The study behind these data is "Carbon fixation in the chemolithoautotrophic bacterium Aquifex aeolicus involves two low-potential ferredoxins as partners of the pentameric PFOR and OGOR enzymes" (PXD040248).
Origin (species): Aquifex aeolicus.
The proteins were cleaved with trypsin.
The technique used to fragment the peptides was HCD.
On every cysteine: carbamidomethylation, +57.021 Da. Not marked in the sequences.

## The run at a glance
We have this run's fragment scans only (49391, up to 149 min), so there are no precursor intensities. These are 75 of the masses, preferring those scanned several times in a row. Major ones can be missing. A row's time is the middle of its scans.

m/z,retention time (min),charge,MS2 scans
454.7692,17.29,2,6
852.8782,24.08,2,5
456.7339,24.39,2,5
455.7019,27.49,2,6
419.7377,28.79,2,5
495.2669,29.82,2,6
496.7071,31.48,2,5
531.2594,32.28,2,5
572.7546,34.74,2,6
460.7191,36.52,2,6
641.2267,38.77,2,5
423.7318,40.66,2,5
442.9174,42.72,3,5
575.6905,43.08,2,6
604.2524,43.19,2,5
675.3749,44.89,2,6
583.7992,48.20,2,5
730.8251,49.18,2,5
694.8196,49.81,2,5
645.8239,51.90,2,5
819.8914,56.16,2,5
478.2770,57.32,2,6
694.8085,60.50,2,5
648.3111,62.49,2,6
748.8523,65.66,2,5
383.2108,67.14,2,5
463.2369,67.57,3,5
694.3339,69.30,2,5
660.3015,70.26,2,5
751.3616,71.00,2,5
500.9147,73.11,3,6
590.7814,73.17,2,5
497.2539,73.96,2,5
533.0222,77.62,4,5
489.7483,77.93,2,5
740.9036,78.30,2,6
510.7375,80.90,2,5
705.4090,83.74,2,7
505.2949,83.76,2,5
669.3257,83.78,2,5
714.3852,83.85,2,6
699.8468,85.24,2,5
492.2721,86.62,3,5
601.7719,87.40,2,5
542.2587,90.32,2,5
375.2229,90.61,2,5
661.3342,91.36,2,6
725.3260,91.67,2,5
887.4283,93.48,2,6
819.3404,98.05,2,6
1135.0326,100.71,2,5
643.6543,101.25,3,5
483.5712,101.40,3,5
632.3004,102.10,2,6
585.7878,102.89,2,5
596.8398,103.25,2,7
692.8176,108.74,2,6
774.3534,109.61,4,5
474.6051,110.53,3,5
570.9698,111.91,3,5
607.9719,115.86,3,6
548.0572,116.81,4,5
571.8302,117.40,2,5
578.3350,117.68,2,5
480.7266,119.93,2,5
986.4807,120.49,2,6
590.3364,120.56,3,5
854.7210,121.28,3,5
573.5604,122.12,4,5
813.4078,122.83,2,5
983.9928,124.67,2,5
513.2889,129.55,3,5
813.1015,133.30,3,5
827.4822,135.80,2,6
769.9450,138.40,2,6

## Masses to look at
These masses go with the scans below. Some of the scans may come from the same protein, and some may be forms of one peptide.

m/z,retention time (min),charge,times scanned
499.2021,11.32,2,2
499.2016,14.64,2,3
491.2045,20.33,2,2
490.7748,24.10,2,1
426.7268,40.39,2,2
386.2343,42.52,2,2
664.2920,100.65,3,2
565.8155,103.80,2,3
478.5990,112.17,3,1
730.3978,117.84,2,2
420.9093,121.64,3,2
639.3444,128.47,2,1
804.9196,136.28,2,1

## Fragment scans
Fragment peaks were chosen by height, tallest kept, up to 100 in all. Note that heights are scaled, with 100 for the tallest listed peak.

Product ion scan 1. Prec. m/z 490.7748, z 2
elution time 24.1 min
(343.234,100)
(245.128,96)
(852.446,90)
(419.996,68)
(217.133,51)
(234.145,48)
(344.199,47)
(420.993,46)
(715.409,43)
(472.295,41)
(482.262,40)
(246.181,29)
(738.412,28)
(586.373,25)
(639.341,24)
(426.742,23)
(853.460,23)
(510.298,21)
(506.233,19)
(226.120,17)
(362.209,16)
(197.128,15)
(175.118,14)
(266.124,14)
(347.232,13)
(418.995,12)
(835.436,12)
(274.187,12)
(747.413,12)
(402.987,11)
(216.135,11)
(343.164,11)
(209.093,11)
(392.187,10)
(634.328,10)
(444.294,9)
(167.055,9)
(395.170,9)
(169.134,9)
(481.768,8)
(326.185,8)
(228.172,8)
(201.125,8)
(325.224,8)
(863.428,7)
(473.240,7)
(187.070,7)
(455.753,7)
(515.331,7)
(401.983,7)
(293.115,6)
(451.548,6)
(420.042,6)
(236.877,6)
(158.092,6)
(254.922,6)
Putative peptide: KNVEYLSK
Certainty: almost certain
Annotated peaks: [(234.145, "y2"), (347.232, "y3"), (510.298, "y4"), (639.341, "y5"), (738.412, "y6"), (634.328, "b5"), (747.413, "b6"), (216.135, "y2-18"), (835.436, "y7-17"), (226.120, "b2-17"), (482.262, "precursor-17^2"), (343.164, "int. NVE"), (392.187, "int. VEY"), (506.233, "int. NVEY")]

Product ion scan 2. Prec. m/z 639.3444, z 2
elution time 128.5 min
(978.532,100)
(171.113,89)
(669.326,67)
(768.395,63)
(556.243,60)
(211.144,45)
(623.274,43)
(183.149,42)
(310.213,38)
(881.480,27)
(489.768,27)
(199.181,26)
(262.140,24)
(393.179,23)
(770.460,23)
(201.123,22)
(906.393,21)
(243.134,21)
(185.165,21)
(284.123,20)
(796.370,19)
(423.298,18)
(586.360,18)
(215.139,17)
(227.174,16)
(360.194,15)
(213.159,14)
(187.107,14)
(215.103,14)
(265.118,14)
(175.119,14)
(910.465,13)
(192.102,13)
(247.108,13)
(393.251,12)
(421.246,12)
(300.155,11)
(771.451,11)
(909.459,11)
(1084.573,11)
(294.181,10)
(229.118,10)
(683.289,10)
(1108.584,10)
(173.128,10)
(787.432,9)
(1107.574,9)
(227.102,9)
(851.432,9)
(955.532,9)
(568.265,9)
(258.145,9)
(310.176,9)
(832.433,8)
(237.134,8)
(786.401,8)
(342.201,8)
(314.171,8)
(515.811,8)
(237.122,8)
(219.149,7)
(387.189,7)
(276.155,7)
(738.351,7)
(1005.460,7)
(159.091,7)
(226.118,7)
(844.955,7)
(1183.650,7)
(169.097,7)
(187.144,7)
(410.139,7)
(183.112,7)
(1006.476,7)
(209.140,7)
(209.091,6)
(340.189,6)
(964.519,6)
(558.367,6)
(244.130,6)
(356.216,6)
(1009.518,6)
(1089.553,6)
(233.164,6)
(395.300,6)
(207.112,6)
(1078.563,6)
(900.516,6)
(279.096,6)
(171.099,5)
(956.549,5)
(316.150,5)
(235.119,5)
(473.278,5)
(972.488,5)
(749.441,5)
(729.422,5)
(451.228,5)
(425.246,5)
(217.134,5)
Putative peptide: GLEPLVIYMDK
Certainty: almost certain
Annotated peaks: [(262.140, "y2"), (393.179, "y3"), (556.243, "y4"), (669.326, "y5"), (768.395, "y6"), (881.480, "y7"), (978.532, "y8"), (489.768, "y8^2"), (1107.574, "y9"), (171.113, "b2"), (300.155, "b3"), (244.130, "y2-18"), (310.213, "int. PLV"), (340.189, "int. LEP"), (410.139, "int. YMD"), (423.298, "int. PLVI"), (586.360, "int. PLVIY"), (1108.584, "y9+i")]

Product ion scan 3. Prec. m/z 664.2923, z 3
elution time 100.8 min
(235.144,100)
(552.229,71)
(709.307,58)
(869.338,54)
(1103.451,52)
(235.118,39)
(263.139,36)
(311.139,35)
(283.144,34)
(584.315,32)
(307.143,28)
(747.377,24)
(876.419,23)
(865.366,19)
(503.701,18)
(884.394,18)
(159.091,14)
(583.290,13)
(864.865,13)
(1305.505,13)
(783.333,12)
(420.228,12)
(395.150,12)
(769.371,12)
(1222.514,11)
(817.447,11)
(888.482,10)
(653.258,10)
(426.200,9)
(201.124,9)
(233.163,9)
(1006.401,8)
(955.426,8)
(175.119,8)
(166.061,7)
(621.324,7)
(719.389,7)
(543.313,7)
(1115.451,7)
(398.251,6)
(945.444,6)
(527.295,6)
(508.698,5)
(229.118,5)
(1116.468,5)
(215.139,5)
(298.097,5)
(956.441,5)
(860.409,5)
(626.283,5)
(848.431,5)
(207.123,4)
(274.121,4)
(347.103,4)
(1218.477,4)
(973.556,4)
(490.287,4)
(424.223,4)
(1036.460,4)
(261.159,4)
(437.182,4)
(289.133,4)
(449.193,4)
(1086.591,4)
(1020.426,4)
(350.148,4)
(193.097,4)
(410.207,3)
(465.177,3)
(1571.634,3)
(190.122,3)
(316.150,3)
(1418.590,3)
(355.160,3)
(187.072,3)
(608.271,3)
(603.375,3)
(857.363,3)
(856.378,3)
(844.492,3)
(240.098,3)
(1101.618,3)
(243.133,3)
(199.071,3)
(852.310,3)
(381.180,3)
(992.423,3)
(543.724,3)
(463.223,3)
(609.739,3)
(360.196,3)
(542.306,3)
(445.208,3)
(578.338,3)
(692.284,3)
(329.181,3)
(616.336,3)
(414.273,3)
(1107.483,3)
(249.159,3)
Putative peptide: YVYFISDPHCPYCNR
Certainty: almost certain
Annotated peaks: [(175.119, "y1"), (449.193, "y3"), (709.307, "y5"), (355.160, "y5^2"), (869.338, "y6"), (1006.401, "y7"), (503.701, "y7^2"), (1103.451, "y8"), (552.229, "y8^2"), (1218.477, "y9"), (609.739, "y9^2"), (1305.505, "y10"), (653.258, "y10^2"), (1418.590, "y11"), (783.333, "y12^2"), (864.865, "y13^2"), (263.139, "b2"), (426.200, "b3"), (692.284, "y5-17"), (852.310, "y6-17"), (235.144, "a2"), (201.124, "int. IS"), (207.123, "int. PH-28"), (233.163, "int. FI-28"), (235.118, "int. PH"), (261.159, "int. FI"), (283.144, "int. YF-28"), (298.097, "int. HC"), (311.139, "int. YF"), (316.150, "int. ISD"), (350.148, "int. DPH"), (395.150, "int. PHC"), (410.207, "int. VYF"), (424.223, "int. YFI"), (865.366, "y13^2+i")]

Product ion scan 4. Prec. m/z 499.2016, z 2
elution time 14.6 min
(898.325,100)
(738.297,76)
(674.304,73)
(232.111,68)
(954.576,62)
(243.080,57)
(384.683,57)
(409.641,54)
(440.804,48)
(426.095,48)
Putative peptide: VCEEGM[Oxidation]EK
Certainty: highly likely
Annotated peaks: [(738.297, "y6"), (898.325, "y7"), (232.111, "a2")]

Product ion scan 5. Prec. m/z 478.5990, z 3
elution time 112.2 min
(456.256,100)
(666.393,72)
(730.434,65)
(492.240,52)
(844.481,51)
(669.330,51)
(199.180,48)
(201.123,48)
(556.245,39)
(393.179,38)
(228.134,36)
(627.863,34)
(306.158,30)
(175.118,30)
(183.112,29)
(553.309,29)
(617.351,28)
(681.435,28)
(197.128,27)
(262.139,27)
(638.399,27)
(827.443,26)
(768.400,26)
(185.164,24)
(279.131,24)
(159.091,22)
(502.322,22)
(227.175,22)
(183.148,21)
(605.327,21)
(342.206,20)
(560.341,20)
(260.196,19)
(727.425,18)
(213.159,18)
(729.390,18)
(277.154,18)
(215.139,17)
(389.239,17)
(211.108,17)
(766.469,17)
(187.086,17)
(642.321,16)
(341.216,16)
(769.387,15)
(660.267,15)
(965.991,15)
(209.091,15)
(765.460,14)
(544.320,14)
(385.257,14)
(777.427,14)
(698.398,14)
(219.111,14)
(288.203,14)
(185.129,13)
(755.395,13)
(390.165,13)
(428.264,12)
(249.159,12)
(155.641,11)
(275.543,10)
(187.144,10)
Against scan 2, this peptide measures about 156.10 Da heavier. Recurring here: scan 2's y2, y3, y4, y5 and y6. Moved by the same mass: scan 2's b3 to 456.256 (b4 here).
Putative peptide: RGLEPLVIYMDK
Certainty: almost certain
Annotated peaks: [(262.139, "y2"), (393.179, "y3"), (556.245, "y4"), (669.330, "y5"), (768.400, "y6"), (456.256, "b4"), (553.309, "b5"), (277.154, "b5^2"), (666.393, "b6"), (765.460, "b7"), (428.264, "a4"), (638.399, "a6")]

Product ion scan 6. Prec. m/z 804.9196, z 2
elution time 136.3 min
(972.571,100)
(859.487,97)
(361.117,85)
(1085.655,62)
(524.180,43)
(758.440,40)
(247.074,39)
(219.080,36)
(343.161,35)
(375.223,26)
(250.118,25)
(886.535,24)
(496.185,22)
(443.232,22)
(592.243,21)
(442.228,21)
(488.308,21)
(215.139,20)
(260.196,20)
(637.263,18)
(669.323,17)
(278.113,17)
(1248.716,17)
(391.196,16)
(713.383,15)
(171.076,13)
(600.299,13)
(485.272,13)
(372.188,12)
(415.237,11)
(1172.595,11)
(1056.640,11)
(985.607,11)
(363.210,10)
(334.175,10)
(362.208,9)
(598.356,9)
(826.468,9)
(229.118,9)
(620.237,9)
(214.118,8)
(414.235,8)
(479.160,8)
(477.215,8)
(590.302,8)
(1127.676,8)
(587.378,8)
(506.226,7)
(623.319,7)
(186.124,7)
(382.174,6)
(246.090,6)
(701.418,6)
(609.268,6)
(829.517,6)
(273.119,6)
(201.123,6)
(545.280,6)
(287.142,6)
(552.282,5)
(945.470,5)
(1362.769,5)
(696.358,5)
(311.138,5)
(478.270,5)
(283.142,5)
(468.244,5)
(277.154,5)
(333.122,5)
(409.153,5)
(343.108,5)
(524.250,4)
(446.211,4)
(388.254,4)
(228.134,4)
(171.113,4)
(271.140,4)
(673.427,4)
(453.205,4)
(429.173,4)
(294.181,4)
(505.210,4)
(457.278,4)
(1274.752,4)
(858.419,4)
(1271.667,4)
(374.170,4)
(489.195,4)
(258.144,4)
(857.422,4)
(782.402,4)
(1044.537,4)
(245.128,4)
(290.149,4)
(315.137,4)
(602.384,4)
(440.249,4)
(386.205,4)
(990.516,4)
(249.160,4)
Putative peptide: DMNYLITGNVIDLK
Certainty: almost certain
Annotated peaks: [(260.196, "y2"), (375.223, "y3"), (488.308, "y4"), (587.378, "y5"), (701.418, "y6"), (758.440, "y7"), (859.487, "y8"), (972.571, "y9"), (1085.655, "y10"), (1248.716, "y11"), (1362.769, "y12"), (247.074, "b2"), (361.117, "b3"), (524.180, "b4"), (637.263, "b5"), (343.108, "b3-18"), (620.237, "b5-17"), (219.080, "a2"), (333.122, "a3"), (496.185, "a4"), (609.268, "a5"), (186.124, "int. NV-28"), (201.123, "int. ID-28"), (214.118, "int. NV"), (215.139, "int. IT"), (229.118, "int. ID"), (246.090, "int. MN"), (249.160, "int. YL-28"), (250.118, "int. NY-28"), (271.140, "int. GNV"), (273.119, "int. TGN"), (277.154, "int. YL"), (278.113, "int. NY"), (372.188, "int. TGNV"), (386.205, "int. ITGN"), (391.196, "int. NYL"), (409.153, "int. MNY"), (442.228, "int. NVID")]
Probable second peptide in the scan: AVYFAAVGGVATLLQK (2+, m/z 804.46): b2 171.113, b3 334.175, y3 388.254, b5 552.282, y5 602.384, b6 623.319, y6 673.427, y8 829.517, y9 886.535, y10 985.607, y11 1056.640, y12 1127.676, y13 1274.752

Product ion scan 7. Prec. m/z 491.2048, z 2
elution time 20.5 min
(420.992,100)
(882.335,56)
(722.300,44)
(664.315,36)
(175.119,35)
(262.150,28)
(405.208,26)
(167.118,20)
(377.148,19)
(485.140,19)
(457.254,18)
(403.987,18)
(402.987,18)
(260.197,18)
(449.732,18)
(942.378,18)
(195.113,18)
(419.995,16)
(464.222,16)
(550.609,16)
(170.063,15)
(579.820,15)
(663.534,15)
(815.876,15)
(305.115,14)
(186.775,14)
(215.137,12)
Putative peptide: VCEEGMEK
Certainty: highly likely
Annotated peaks: [(464.222, "y4"), (722.300, "y6"), (882.335, "y7")]

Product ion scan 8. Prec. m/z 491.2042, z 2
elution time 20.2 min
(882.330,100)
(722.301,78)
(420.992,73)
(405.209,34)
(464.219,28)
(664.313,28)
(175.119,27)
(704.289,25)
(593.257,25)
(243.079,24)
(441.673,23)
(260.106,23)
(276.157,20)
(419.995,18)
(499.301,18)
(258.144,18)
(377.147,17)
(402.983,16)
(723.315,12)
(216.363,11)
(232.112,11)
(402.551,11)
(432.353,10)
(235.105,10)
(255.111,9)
The same precursor as scan 7 and at about the same time. The peaks in common include scan 7's y4, y6 and y7.
Putative peptide: VCEEGMEK
Certainty: almost certain
Annotated peaks: [(276.157, "y2"), (464.219, "y4"), (593.257, "y5"), (722.301, "y6"), (882.330, "y7"), (441.673, "y7^2"), (260.106, "b2"), (258.144, "y2-18"), (704.289, "y6-18"), (232.112, "a2")]

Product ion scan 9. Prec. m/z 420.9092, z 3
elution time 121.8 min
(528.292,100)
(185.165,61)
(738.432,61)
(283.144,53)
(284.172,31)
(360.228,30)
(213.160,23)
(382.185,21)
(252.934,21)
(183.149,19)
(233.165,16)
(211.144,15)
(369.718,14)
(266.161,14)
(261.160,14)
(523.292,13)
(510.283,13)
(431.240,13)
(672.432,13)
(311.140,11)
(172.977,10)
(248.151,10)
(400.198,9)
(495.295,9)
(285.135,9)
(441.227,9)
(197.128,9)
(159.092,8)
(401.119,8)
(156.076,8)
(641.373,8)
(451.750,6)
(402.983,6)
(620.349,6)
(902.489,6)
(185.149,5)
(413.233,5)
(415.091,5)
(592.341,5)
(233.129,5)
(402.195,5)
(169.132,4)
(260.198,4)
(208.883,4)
Putative peptide: VIFYPLPFHK
Certainty: almost certain
Annotated peaks: [(284.172, "y2"), (431.240, "y3"), (528.292, "y4"), (641.373, "y5"), (738.432, "y6"), (369.718, "y6^2"), (213.160, "b2"), (360.228, "b3"), (523.292, "b4"), (620.349, "b5"), (266.161, "y2-18"), (413.233, "y3-18"), (510.283, "y4-18"), (185.165, "a2"), (495.295, "a4"), (183.149, "int. PL-28"), (211.144, "int. PL"), (233.165, "int. IF-28"), (261.160, "int. IF"), (283.144, "int. FY-28"), (285.135, "int. FH"), (311.140, "int. FY"), (382.185, "int. PFH")]

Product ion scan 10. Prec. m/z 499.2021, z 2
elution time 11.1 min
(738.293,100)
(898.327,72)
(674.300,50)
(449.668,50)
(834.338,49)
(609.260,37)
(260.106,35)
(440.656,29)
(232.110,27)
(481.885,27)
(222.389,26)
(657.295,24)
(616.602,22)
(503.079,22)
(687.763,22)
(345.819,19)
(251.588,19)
Against scan 8, this peptide measures about 16.00 Da heavier. Shared peaks include scan 8's b2. Shifted by that mass, divided by the ion's charge: scan 8's y5 to 609.260, y6 to 738.293, y7 to 898.327, y7^2 to 449.668.
Putative peptide: VCEEGM[Oxidation]EK
Certainty: highly likely
Annotated peaks: [(609.260, "y5"), (738.293, "y6"), (898.327, "y7"), (449.668, "y7^2"), (260.106, "b2"), (674.300, "y6-64"), (232.110, "a2")]

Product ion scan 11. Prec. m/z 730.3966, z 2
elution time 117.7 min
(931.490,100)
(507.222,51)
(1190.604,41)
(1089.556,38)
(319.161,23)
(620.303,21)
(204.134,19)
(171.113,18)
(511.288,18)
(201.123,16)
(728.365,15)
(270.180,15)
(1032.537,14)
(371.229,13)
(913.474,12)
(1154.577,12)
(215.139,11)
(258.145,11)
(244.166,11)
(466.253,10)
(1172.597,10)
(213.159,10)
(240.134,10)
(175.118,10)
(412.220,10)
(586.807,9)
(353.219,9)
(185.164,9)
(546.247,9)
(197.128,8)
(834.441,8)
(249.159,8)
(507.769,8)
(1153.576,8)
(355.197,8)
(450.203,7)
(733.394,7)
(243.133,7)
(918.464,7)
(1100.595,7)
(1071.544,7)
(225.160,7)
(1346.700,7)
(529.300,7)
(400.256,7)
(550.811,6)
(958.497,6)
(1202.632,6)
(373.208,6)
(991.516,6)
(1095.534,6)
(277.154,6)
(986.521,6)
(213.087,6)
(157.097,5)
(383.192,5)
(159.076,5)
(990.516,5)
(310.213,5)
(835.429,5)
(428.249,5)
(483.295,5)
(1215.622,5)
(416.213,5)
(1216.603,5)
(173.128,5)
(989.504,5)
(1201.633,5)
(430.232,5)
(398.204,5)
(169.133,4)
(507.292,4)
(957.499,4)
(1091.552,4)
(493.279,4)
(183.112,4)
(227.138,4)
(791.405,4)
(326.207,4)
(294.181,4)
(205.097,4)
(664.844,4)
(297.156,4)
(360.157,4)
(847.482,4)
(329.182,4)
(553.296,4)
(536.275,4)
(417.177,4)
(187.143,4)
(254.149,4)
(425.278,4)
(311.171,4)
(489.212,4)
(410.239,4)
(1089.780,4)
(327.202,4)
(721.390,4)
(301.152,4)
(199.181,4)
Putative peptide: LGVTGTPTLIGMN[Deamidated]GK
Certainty: almost certain
Annotated peaks: [(204.134, "y2"), (319.161, "y3"), (450.203, "y4"), (507.222, "y5"), (620.303, "y6"), (733.394, "y7"), (834.441, "y8"), (931.490, "y9"), (466.253, "y9^2"), (1032.537, "y10"), (1089.556, "y11"), (1190.604, "y12"), (1346.700, "y14"), (171.113, "b2"), (270.180, "b3"), (371.229, "b4"), (428.249, "b5"), (529.300, "b6"), (301.152, "y3-18"), (913.474, "y9-18"), (507.769, "y10-18^2"), (1071.544, "y11-18"), (536.275, "y11-18^2"), (1172.597, "y12-18"), (586.807, "y12-18^2"), (664.844, "y14-18^2"), (353.219, "b4-18"), (410.239, "b5-18"), (511.288, "b6-18"), (400.256, "a5"), (721.390, "precursor-18^2"), (157.097, "int. GV"), (159.076, "int. TG"), (173.128, "int. VT-28"), (183.112, "int. VT-18"), (187.143, "int. TL-28"), (197.128, "int. TL-18"), (201.123, "int. VT"), (215.139, "int. TL"), (240.134, "int. GVT-18"), (258.145, "int. GVT"), (417.177, "int. IGMN[Deamidated]"), (425.278, "int. PTLI")]

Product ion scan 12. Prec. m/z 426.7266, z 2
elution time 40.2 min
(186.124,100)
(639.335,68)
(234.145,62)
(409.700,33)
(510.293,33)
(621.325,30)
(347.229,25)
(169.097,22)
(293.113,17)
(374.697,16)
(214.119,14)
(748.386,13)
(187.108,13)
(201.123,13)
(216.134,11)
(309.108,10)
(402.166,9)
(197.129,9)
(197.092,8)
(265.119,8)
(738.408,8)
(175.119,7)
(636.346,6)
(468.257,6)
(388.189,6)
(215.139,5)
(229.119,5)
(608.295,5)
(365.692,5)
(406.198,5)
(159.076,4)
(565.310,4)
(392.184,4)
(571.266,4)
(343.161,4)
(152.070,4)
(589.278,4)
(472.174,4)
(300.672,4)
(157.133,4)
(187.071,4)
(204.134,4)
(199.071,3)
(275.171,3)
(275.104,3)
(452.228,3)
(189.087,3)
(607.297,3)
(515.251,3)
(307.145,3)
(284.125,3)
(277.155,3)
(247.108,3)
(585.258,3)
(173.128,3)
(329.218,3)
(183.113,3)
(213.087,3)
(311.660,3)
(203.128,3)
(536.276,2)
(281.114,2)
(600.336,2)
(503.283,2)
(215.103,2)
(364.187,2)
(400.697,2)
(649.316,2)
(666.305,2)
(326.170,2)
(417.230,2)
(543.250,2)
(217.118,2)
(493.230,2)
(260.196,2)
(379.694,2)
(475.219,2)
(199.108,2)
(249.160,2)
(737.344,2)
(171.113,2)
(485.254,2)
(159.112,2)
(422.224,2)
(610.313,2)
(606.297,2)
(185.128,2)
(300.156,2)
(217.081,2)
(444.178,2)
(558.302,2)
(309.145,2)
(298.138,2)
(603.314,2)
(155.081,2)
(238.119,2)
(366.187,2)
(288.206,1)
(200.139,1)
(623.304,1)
Compared with scan 1, the neutral mass is about 128.10 Da lighter. Recurring here: scan 1's y2, y3, y4, y5 and y6.
Putative peptide: NVEYLSK
Certainty: almost certain
Annotated peaks: [(234.145, "y2"), (347.229, "y3"), (510.293, "y4"), (639.335, "y5"), (738.408, "y6"), (214.119, "b2"), (343.161, "b3"), (216.134, "y2-18"), (217.118, "y2-17"), (329.218, "y3-18"), (621.325, "y5-18"), (311.660, "y5-17^2"), (197.092, "b2-17"), (186.124, "a2"), (173.128, "int. LS-28"), (183.113, "int. LS-18"), (201.123, "int. LS"), (229.119, "int. VE"), (249.160, "int. YL-28"), (265.119, "int. EY-28"), (275.104, "int. EY-18"), (277.155, "int. YL"), (293.113, "int. EY"), (364.187, "int. YLS"), (388.189, "int. EYL-18"), (392.184, "int. VEY"), (406.198, "int. EYL"), (493.230, "int. EYLS")]

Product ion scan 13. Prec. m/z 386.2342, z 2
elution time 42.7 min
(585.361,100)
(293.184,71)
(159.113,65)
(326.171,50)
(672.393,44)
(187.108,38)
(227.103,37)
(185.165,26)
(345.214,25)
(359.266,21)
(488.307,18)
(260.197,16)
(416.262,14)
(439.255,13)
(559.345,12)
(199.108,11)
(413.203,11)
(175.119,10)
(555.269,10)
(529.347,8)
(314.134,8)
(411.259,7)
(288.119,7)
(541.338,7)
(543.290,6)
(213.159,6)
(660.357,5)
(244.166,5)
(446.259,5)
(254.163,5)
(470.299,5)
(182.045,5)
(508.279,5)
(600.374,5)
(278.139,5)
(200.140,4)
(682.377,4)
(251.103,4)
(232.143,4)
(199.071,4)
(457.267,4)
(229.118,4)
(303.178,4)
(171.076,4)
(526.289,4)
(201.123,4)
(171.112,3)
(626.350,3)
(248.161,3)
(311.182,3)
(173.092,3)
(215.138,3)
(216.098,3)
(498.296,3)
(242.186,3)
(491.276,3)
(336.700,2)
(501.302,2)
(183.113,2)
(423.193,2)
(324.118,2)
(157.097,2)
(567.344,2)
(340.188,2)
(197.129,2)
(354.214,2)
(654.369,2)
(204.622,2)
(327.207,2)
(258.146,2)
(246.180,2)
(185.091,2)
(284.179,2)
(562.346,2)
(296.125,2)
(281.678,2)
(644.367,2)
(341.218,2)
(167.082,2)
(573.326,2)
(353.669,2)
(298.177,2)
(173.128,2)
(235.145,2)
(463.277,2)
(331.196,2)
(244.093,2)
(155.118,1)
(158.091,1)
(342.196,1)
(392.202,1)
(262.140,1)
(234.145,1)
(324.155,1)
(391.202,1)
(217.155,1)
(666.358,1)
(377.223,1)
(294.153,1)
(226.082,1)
Putative peptide: VSPEVLK
Certainty: almost certain
Annotated peaks: [(260.197, "y2"), (359.266, "y3"), (488.307, "y4"), (585.361, "y5"), (293.184, "y5^2"), (672.393, "y6"), (336.700, "y6^2"), (187.108, "b2"), (413.203, "b4"), (242.186, "y2-18"), (470.299, "y4-18"), (567.344, "y5-18"), (284.179, "y5-18^2"), (159.113, "a2"), (157.097, "int. SP-28"), (167.082, "int. SP-18"), (185.091, "int. SP"), (185.165, "int. VL-28"), (199.108, "int. PE-28"), (201.123, "int. EV-28"), (213.159, "int. VL"), (227.103, "int. PE"), (229.118, "int. EV"), (296.125, "int. SPE-18"), (314.134, "int. SPE"), (326.171, "int. PEV"), (439.255, "int. PEVL")]

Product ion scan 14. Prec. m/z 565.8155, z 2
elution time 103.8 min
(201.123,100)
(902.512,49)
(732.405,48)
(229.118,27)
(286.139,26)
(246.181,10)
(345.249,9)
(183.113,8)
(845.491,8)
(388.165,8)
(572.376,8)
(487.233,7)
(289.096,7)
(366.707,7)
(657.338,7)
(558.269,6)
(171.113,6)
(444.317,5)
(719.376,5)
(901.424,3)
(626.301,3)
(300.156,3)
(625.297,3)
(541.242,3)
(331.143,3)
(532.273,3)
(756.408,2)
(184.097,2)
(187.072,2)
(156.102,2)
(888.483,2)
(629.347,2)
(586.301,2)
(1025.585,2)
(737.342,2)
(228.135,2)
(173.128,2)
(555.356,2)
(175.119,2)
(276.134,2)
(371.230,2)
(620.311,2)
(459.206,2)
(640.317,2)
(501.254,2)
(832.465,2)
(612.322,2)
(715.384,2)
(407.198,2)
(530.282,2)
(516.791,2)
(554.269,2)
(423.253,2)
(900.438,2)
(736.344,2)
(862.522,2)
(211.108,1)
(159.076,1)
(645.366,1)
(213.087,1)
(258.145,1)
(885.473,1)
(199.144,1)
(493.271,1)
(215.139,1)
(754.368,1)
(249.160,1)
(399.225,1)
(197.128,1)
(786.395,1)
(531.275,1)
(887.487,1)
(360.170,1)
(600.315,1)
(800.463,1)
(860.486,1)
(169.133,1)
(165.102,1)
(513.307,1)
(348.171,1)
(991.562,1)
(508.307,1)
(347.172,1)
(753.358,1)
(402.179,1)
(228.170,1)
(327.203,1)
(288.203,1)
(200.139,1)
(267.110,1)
Putative peptide: DLGLCQVVVK
Certainty: almost certain
Annotated peaks: [(246.181, "y2"), (345.249, "y3"), (444.317, "y4"), (572.376, "y5"), (732.405, "y6"), (366.707, "y6^2"), (845.491, "y7"), (423.253, "y7^2"), (902.512, "y8"), (508.307, "y9^2"), (229.118, "b2"), (286.139, "b3"), (399.225, "b4"), (228.170, "y2-18"), (715.384, "y6-17"), (211.108, "b2-18"), (541.242, "b5-18"), (201.123, "a2"), (258.145, "a3"), (371.230, "a4"), (171.113, "int. LG"), (199.144, "int. VV"), (200.139, "int. QV-28"), (228.135, "int. QV"), (289.096, "int. CQ"), (327.203, "int. QVV"), (331.143, "int. GLC"), (388.165, "int. CQV"), (402.179, "int. LCQ"), (487.233, "int. CQVV")]

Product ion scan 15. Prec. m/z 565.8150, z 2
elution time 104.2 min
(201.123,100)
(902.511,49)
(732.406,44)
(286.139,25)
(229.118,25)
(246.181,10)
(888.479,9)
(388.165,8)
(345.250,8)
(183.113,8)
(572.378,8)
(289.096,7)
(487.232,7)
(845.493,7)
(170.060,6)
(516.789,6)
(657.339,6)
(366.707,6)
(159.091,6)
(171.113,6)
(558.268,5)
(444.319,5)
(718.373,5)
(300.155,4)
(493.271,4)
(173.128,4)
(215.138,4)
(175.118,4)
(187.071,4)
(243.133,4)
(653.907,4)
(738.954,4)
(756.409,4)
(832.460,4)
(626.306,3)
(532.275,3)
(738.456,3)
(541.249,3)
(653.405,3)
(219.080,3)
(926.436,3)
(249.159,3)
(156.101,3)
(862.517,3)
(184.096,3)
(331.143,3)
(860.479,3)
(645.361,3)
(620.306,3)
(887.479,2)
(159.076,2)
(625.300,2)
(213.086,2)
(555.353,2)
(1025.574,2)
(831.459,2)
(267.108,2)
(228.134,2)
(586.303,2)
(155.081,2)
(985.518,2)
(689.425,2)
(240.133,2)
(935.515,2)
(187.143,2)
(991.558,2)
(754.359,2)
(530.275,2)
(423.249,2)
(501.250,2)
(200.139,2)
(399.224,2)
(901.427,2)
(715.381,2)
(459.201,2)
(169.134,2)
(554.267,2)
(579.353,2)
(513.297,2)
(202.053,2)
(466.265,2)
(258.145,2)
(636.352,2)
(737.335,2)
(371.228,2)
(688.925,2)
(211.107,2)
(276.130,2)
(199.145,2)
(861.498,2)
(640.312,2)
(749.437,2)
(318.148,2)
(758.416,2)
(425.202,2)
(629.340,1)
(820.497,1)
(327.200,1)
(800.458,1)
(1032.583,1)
The same precursor as scan 14 and at about the same time. The peaks in common include scan 14's y3, y4, y5, y6, y6^2, y7, y7^2 and y8.
Putative peptide: DLGLCQVVVK
Certainty: almost certain
Annotated peaks: [(246.181, "y2"), (345.250, "y3"), (444.319, "y4"), (572.378, "y5"), (732.406, "y6"), (366.707, "y6^2"), (845.493, "y7"), (423.249, "y7^2"), (902.511, "y8"), (229.118, "b2"), (286.139, "b3"), (399.224, "b4"), (555.353, "y5-17"), (715.381, "y6-17"), (211.107, "b2-18"), (541.249, "b5-18"), (201.123, "a2"), (258.145, "a3"), (371.228, "a4"), (171.113, "int. LG"), (199.145, "int. VV"), (200.139, "int. QV-28"), (228.134, "int. QV"), (289.096, "int. CQ"), (327.200, "int. QVV"), (331.143, "int. GLC"), (388.165, "int. CQV"), (459.201, "int. GLCQ"), (487.232, "int. CQVV"), (501.250, "int. LCQV")]

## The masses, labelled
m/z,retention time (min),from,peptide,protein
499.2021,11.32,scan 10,VCEEGM[Oxidation]EK,dsbC
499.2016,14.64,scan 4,VCEEGM[Oxidation]EK,dsbC
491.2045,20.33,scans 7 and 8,VCEEGMEK,dsbC
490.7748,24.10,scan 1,KNVEYLSK,dsbC
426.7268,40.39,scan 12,NVEYLSK,dsbC
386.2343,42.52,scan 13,VSPEVLK,dsbC
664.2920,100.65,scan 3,YVYFISDPHCPYCNR,dsbC
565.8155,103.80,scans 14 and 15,DLGLCQVVVK,dsbC
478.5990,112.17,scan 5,RGLEPLVIYMDK,dsbC
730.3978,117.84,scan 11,LGVTGTPTLIGMN[Deamidated]GK,dsbC
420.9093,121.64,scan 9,VIFYPLPFHK,dsbC
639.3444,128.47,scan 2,GLEPLVIYMDK,dsbC
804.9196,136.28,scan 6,DMNYLITGNVIDLK,dsbC

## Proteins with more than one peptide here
- Scans 1, 2, 3, 4, 5, 6, 7, 8, 9, 10, 11, 12, 13, 14 and 15: 11 peptides of Thiol:disulfide interchange protein (dsbC, O67863). These scans cover residues 46-81, 97-103, 119-133, 151-160, 189-196 and 199-221 of its 238 residues.